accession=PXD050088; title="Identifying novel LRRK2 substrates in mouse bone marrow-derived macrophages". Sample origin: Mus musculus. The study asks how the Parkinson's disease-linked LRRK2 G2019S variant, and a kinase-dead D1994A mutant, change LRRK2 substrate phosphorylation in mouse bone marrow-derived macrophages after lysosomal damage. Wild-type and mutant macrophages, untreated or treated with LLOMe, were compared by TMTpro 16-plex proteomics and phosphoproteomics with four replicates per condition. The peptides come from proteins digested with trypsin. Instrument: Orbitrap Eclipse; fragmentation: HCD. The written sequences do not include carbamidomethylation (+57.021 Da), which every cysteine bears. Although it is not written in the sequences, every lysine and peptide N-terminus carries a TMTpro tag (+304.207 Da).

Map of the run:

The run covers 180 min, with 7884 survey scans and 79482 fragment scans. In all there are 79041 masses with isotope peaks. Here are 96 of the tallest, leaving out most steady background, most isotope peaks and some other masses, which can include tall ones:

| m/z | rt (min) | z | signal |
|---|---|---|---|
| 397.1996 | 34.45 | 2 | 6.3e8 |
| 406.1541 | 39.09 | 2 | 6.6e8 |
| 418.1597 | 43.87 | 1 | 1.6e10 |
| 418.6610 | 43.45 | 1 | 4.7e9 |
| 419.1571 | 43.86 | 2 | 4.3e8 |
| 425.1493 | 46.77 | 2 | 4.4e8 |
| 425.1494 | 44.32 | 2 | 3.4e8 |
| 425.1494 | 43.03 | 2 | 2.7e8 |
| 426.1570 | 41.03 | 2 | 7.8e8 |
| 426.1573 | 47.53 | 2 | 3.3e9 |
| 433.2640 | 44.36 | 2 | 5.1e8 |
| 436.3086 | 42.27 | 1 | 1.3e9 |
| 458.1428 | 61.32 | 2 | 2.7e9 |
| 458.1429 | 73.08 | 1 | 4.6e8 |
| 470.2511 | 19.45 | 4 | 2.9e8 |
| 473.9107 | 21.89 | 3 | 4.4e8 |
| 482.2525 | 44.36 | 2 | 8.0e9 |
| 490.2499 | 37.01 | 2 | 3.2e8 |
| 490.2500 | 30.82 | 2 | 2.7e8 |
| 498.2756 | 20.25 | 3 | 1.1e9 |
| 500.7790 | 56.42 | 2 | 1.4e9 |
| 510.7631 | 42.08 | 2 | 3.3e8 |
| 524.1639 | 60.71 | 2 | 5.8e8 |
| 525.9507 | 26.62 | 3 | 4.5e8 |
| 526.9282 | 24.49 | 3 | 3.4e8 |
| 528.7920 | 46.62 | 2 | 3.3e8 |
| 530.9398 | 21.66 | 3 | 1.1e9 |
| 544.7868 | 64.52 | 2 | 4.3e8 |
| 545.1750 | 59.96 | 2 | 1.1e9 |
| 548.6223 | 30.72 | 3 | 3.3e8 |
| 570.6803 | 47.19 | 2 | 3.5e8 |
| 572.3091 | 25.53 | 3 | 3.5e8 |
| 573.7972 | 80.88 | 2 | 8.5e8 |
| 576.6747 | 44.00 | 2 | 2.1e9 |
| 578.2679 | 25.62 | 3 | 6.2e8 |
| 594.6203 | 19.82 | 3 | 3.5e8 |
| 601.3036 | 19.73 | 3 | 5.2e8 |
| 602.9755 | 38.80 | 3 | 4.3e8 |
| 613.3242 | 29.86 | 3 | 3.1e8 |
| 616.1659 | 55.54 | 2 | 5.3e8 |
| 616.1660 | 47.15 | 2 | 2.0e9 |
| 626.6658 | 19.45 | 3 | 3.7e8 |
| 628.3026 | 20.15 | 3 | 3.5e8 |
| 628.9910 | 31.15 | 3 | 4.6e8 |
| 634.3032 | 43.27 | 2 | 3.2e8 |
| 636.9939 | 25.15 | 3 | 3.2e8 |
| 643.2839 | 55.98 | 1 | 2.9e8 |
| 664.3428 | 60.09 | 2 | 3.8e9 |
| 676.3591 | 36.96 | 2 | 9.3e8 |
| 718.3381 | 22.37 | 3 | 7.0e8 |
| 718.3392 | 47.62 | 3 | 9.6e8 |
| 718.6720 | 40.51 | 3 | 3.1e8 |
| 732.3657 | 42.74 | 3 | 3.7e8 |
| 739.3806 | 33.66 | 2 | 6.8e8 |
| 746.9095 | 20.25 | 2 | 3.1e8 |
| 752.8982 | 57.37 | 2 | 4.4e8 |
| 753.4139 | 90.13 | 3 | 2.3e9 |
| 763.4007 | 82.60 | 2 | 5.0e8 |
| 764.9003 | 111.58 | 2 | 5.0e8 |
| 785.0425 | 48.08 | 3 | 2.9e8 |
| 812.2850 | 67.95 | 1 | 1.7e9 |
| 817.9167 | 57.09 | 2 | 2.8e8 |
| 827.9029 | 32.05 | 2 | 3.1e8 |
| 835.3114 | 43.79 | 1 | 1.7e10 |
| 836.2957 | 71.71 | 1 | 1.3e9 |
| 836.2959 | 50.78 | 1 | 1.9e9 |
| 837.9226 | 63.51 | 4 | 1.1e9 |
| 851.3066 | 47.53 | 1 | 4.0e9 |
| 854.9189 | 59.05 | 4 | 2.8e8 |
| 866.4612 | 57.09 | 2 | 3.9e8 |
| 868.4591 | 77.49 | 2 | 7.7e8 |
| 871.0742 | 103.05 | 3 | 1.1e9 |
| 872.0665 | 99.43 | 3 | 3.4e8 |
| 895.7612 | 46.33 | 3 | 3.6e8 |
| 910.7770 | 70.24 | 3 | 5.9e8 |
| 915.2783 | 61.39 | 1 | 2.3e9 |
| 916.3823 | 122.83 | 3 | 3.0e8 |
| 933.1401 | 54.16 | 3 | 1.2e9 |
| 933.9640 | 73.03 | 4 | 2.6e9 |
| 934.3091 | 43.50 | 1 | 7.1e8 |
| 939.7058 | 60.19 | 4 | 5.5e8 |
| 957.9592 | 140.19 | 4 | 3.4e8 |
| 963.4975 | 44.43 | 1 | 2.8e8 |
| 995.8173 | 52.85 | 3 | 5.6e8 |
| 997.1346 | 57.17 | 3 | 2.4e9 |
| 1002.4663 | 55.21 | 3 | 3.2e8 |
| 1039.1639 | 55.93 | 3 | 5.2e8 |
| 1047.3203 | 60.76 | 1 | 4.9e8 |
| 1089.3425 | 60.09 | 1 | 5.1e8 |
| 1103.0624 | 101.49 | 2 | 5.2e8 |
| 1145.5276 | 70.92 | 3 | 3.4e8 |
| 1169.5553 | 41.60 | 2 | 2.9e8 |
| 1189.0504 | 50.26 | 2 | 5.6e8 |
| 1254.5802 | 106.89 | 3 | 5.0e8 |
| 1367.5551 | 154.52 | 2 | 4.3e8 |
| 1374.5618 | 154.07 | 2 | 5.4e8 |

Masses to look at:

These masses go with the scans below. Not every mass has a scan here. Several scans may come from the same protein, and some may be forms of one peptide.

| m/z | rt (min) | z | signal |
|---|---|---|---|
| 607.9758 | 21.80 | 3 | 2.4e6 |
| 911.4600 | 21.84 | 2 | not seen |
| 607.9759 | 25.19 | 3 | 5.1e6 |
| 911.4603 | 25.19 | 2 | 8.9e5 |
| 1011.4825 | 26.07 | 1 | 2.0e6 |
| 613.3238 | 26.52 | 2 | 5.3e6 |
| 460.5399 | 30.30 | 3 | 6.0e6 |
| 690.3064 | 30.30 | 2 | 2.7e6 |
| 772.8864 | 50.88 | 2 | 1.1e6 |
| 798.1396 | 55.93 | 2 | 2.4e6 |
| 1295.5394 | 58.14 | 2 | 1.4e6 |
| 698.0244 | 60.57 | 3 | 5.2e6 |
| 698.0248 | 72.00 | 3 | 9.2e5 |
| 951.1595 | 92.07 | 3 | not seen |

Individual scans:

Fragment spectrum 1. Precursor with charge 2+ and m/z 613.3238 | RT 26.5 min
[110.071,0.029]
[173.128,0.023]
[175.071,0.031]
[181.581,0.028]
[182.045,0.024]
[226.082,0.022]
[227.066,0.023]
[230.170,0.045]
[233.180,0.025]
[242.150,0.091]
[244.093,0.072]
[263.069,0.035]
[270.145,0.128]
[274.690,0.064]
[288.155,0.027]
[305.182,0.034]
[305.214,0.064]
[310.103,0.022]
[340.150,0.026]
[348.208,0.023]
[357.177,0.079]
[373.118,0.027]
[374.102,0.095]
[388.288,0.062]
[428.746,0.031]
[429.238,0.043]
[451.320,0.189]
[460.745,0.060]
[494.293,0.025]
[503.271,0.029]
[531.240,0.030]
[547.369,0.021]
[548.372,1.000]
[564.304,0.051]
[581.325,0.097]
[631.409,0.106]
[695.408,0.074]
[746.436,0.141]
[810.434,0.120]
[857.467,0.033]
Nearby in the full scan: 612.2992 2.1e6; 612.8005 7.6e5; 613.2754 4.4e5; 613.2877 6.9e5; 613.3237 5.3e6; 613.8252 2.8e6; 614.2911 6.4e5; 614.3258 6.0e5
Fragment assignments: no assignments
ID: unknown

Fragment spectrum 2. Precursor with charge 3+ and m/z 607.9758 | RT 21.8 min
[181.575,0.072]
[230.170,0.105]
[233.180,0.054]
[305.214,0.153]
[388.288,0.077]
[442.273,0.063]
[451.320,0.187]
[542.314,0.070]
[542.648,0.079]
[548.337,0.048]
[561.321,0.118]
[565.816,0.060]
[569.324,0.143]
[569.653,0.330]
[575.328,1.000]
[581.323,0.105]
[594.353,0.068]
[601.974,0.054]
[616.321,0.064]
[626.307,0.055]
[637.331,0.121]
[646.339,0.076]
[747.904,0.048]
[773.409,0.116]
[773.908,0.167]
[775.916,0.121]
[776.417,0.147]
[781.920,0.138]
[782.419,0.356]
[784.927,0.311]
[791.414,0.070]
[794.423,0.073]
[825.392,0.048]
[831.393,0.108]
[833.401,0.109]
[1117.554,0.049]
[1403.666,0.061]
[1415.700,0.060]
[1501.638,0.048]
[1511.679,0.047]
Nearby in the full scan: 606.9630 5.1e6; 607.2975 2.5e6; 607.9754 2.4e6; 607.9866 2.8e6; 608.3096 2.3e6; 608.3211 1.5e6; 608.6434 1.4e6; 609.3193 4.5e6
Fragment assignments: 575.328: precursor-H3PO4+++; 451.320: y1+; 305.214: tag ion; 442.273: b1+; 626.307: y7++; 601.974: precursor-H2O+++
ID: HESQRDY[Phospho]AK
Certainty: 75%
Competing matches: HES[Phospho]QRDYAK (prob. 15%)

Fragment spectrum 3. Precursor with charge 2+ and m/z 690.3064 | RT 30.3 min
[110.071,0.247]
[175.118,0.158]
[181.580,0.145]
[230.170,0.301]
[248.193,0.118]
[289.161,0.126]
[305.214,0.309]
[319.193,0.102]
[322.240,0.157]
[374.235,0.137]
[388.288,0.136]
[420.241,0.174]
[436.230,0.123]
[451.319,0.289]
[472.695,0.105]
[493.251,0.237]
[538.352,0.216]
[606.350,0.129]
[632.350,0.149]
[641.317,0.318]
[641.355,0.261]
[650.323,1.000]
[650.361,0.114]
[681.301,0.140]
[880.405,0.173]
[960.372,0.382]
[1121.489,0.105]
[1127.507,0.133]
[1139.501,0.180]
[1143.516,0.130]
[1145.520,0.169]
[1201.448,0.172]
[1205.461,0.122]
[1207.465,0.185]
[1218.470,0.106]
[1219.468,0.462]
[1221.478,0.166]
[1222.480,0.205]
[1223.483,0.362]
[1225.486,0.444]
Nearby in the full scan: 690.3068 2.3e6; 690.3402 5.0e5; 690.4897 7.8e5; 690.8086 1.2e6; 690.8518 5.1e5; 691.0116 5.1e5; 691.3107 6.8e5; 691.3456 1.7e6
Fragment assignments: 960.372: y8+; 641.317: precursor-H3PO4++; 305.214: tag ion; 110.071: imm(H); 493.251: y5+; 420.241: b1+; 175.118: y1+; 681.301: precursor-H2O++; 289.161: y3+; 436.230: y4+; 472.695: b5++
ID: DY[Phospho]SHGFGGR
Certainty: 98%

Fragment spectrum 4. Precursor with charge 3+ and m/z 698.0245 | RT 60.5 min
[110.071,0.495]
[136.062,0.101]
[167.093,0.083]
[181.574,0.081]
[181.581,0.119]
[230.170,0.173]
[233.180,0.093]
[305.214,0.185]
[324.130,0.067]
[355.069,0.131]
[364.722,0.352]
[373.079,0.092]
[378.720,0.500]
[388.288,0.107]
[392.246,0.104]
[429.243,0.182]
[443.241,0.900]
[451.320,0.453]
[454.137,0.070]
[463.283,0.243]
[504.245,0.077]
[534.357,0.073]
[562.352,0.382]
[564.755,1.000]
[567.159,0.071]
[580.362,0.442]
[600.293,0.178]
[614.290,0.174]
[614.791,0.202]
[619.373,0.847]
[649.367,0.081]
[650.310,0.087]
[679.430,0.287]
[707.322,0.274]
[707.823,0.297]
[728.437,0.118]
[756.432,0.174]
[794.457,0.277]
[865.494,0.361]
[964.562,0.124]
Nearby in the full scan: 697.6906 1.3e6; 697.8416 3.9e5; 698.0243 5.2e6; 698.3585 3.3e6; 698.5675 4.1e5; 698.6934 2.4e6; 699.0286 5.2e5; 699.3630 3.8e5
Fragment assignments: 564.755: b7++; 443.241: b6++; 619.373: b4+; 378.720: b5++; 110.071: imm(H); 451.320: y1+; 580.362: y2+; 562.352: b3+; 865.494: y5+; 707.823: b10++ iso1; 679.430: y3+; 794.457: y4+; 707.322: b10++; 463.283: b2+; 614.791: b8++ iso1; 305.214: tag ion; 614.290: b8++; 756.432: b5+; 355.069: int. EY[Phospho]-H2O; 964.562: y6+; 728.437: a5+; 392.246: b1+; 373.079: int. EY[Phospho]; 534.357: a3+; 567.159: int. GHEY[Phospho]; 324.130: int. GHE
ID: SAVGHEY[Phospho]VADVEK
Certainty: 99%

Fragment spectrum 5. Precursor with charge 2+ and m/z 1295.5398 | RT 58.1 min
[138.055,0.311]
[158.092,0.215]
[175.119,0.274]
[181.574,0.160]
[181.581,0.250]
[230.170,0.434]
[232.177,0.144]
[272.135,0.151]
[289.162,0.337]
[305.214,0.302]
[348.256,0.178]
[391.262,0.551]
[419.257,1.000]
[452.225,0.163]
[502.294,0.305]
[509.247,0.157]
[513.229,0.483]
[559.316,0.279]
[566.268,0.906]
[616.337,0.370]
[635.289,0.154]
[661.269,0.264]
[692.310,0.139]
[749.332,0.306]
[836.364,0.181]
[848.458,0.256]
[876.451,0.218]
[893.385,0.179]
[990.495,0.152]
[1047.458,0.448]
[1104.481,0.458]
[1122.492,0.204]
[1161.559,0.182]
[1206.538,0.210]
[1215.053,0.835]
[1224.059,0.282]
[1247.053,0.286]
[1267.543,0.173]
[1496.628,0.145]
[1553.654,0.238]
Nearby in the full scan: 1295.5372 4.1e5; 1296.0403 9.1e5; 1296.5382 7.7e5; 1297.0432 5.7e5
Fragment assignments: 419.257: b1+; 566.268: y6+; 391.262: a1+; 1104.481: y14-H3PO4+; 1047.458: y13-H3PO4+; 616.337: b4-CH4SO+; 289.162: y3+; 749.332: y9-H3PO4+; 502.294: b2-CH4SO+; 305.214: tag ion; 559.316: b3-CH4SO+; 175.119: y1+; 876.451: b6-CH4SO+; 158.092: y1-NH3+; 1161.559: b10-CH4SO+; 836.364: y10-H3PO4+; 893.385: y11-H3PO4+; 1267.543: y15-H3PO4+; 452.225: y4+; 509.247: y5+; 635.289: y7-H3PO4+; 990.495: b8-CH4SO+; 272.135: y3-NH3+; 692.310: y8-H3PO4+
ID: NM[Oxidation]GGPYGGGNYGPGGSGGS[Phospho]GGYGGR
Certainty: 98%

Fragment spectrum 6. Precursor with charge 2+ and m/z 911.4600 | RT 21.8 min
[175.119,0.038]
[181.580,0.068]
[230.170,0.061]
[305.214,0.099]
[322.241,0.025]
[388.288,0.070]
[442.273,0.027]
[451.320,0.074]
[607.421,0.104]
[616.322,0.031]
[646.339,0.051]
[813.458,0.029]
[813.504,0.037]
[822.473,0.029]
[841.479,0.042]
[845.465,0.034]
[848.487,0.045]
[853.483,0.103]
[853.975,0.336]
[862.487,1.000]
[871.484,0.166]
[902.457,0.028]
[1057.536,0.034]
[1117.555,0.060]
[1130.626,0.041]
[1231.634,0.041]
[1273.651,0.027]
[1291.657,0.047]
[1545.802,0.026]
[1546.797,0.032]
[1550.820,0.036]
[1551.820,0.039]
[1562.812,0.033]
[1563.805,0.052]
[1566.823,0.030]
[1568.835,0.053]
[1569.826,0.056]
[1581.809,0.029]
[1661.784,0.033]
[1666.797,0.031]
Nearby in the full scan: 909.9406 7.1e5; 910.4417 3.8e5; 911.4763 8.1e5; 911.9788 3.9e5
Fragment assignments: 862.487: precursor-H3PO4++; 305.214: tag ion; 451.320: y1+; 1057.536: b6+; 902.457: precursor-H2O++; 442.273: b1+
ID: HESQRDY[Phospho]AK
Certainty: 85%

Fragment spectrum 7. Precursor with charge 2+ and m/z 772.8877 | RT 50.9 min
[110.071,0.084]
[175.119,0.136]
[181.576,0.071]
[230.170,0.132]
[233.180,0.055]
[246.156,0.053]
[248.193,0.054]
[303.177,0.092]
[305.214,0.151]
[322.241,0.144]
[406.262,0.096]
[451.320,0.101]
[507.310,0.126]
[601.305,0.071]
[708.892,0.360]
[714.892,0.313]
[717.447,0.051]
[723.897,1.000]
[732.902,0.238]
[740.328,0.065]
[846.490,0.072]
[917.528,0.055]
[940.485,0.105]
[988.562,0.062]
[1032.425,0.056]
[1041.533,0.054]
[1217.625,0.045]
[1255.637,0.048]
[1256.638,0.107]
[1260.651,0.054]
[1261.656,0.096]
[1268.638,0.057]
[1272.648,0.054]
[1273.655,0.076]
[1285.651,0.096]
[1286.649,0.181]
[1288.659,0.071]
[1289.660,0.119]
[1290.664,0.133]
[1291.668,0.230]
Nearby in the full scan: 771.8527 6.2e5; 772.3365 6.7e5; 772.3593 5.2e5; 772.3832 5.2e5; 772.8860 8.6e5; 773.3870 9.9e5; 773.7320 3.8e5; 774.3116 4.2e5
Fragment assignments: 723.897: precursor-H3PO4++; 305.214: tag ion; 175.119: y1+; 507.310: b2+; 940.485: y10-H3PO4+; 406.262: b1+; 303.177: y3+; 846.490: b5+; 601.305: y7-H3PO4+; 988.562: b7+; 917.528: b6+; 1041.533: y11-H3PO4+; 246.156: y2+; 717.447: b4+
ID: TTPIEAASS[Phospho]GAR
Certainty: 60%
Competing matches: TTPIEAAS[Phospho]SGAR (prob. 35%)

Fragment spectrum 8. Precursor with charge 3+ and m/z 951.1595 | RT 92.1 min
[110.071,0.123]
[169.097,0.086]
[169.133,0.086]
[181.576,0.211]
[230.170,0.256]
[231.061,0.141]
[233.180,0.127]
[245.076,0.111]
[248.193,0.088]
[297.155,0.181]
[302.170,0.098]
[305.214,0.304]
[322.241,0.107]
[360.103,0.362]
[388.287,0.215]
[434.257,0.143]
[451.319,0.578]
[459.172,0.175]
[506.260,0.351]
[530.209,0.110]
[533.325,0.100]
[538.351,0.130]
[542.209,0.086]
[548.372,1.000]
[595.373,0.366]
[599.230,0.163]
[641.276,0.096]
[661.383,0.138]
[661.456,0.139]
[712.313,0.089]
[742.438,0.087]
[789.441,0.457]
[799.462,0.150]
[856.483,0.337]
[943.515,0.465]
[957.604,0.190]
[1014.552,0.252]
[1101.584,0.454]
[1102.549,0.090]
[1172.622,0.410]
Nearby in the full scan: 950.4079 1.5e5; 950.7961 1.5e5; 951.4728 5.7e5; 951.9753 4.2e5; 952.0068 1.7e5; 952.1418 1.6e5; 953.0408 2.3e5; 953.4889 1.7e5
Fragment assignments: 548.372: y2+; 451.319: y1+; 789.441: b4+; 305.214: tag ion; 957.604: y6+; 297.155: int. PAQ; 434.257: b1+; 661.456: y3+; 661.383: b3+; 533.325: b2+; 1102.549: b7-H3PO4+
ID: EVQQPS[Phospho]M[Oxidation]PVEEPAAPAQLPK with an M+1 precursor
Certainty: 90%

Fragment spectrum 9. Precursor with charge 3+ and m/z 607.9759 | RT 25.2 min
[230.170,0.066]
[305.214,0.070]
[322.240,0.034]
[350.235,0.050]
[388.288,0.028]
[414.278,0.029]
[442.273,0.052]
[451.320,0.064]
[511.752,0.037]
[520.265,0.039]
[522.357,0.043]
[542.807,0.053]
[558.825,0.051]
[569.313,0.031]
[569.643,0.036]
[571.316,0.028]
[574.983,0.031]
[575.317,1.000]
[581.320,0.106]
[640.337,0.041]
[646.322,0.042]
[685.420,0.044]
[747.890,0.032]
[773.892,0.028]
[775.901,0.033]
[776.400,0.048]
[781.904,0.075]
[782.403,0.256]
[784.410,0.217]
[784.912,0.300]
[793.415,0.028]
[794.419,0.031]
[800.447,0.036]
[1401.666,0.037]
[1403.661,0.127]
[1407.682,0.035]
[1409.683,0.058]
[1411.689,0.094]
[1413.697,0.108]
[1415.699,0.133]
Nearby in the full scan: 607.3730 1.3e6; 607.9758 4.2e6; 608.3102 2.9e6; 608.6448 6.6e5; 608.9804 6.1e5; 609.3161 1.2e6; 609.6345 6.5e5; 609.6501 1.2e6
Fragment assignments: 575.317: precursor-H3PO4+++; 305.214: tag ion; 451.320: y1+; 542.807: y6++; 442.273: b1+; 685.420: y3+; 522.357: y2+; 640.337: b3-H3PO4+; 520.265: b6-H3PO4++; 800.447: y4+; 414.278: a1+; 571.316: b2+
ID: HES[Phospho]QRDYAK
Certainty: 99%

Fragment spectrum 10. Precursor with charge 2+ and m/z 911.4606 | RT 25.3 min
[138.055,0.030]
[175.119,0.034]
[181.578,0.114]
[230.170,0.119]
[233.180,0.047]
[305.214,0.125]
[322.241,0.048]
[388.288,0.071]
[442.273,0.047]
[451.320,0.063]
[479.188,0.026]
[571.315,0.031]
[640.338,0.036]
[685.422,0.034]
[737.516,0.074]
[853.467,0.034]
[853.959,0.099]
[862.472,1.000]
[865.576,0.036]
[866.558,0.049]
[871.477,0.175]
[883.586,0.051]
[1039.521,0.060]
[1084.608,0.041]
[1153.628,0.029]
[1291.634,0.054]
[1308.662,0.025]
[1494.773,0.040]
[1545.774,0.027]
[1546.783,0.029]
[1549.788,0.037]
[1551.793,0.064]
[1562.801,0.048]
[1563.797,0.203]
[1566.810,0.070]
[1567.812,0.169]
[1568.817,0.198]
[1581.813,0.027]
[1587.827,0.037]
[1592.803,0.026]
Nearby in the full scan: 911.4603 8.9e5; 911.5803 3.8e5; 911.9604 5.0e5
The same neutral mass as scan 9, in a different charge state and at about the same time. Recurring here: that scan's b1+, b2+, y1+ and y3+.
Fragment assignments: 862.472: precursor-H3PO4++; 305.214: tag ion; 451.320: y1+; 1039.521: b6-H3PO4+; 442.273: b1+; 1084.608: y6+; 640.338: b3-H3PO4+; 685.422: y3+; 571.315: b2+; 1153.628: y7-H3PO4+
ID: HES[Phospho]QRDYAK
Certainty: 99%

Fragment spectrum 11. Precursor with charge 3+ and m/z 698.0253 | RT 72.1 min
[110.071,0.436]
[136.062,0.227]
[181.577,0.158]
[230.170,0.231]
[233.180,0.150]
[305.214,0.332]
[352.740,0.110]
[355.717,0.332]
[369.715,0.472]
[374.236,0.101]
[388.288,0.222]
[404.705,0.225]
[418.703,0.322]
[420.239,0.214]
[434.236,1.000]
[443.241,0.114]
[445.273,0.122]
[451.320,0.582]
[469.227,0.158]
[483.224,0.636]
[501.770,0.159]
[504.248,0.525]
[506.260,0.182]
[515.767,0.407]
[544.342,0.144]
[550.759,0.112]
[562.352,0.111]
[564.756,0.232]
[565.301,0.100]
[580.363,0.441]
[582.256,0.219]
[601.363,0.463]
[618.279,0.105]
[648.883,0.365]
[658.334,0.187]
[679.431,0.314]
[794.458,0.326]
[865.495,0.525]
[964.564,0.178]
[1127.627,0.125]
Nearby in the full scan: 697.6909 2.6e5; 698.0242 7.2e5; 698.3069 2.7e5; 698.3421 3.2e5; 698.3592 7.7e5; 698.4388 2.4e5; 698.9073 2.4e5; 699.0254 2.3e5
The same precursor as scan 4, but 12 min later. A modification may sit on another residue here, which would move the fragments between the two sites. Recurring here: scan 4's b7++, y1+, y2+, y3+, y4+, y5+ and y6+.
Fragment assignments: 434.236: b6-H3PO4++; 483.224: b6++; 451.320: y1+; 865.495: y5+; 369.715: b5-H3PO4++; 601.363: b4-H3PO4+; 580.363: y2+; 110.071: imm(H); 515.767: b7-H3PO4++; 305.214: tag ion; 794.458: y4+; 418.703: b5++; 679.431: y3+; 564.756: b7++; 658.334: b10-H3PO4++; 964.564: y6+; 544.342: b3-H3PO4+; 1127.627: y7+; 445.273: b2-H3PO4+; 562.352: y2-H2O+; 565.301: b8-H3PO4++
ID: S[Phospho]AVGHEYVADVEK
Certainty: 99%

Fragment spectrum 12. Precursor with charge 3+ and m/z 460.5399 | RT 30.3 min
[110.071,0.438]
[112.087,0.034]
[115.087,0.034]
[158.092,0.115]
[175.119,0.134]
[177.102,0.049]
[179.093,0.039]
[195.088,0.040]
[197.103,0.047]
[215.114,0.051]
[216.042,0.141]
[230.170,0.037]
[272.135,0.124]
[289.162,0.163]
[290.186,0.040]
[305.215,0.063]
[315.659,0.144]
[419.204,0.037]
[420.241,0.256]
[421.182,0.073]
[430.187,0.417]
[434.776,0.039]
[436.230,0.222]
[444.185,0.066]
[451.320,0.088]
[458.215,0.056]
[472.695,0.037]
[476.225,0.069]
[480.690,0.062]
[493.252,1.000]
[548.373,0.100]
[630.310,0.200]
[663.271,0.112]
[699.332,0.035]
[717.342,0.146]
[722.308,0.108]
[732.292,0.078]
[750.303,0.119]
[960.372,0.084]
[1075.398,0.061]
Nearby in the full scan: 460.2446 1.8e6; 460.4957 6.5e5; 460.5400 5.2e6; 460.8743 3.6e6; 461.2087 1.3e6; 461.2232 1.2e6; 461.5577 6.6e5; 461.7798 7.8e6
The same neutral mass as scan 3, in a different charge state and at about the same time. Shared peaks include scan 3's b1+, b5++, y1+, y3+, y4+, y5+ and y8+.
Fragment assignments: 493.252: y5+; 110.071: imm(H); 420.241: b1+; 436.230: y4+; 630.310: y6+; 289.162: y3+; 717.342: y7+; 315.659: y6++; 216.042: imm(Y(ph)); 175.119: y1+; 272.135: y3-NH3+; 750.303: b3+; 158.092: y1-NH3+; 663.271: b2+; 722.308: a3+; 960.372: y8+; 732.292: b3-H2O+; 476.225: y5-NH3+; 444.185: b4++; 305.215: tag ion; 480.690: y8++; 215.114: y2-NH3+; 195.088: int. HG; 472.695: b5++; 419.204: y4-NH3+; 699.332: y7-H2O+; 112.087: imm(R-NH3)
ID: DY[Phospho]SHGFGGR
Certainty: 99%

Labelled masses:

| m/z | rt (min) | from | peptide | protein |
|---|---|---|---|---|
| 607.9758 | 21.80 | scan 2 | HESQRDY[Phospho]AK (site uncertain) | Hcls1 |
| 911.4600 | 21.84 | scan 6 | HESQRDY[Phospho]AK | Hcls1 |
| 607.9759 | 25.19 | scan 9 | HES[Phospho]QRDYAK | Hcls1 |
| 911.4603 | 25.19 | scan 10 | HES[Phospho]QRDYAK | Hcls1 |
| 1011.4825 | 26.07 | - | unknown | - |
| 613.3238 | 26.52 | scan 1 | unknown | - |
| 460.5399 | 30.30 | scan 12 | DY[Phospho]SHGFGGR | Hcls1 |
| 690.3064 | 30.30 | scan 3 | DY[Phospho]SHGFGGR | Hcls1 |
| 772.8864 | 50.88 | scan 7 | TTPIEAASS[Phospho]GAR (site uncertain) | Hcls1 |
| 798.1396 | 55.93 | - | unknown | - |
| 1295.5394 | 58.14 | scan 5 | NM[Oxidation]GGPYGGGNYGPGGSGGS[Phospho]GGYGGR | Hnrnpa2b1 |
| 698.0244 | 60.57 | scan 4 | SAVGHEY[Phospho]VADVEK | Hcls1 |
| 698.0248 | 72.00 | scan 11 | S[Phospho]AVGHEYVADVEK | Hcls1 |
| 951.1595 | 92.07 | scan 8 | EVQQPS[Phospho]M[Oxidation]PVEEPAAPAQLPK with an M+1 precursor | Hcls1 |

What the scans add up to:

- Scans 2, 3, 4, 6, 7, 8, 9, 10, 11 and 12: 5 peptides of Hematopoietic lineage cell-specific protein (Hcls1, P49710). These scans cover residues 97-109, 152-160, 184-192, 225-236 and 277-296 of its 486 residues.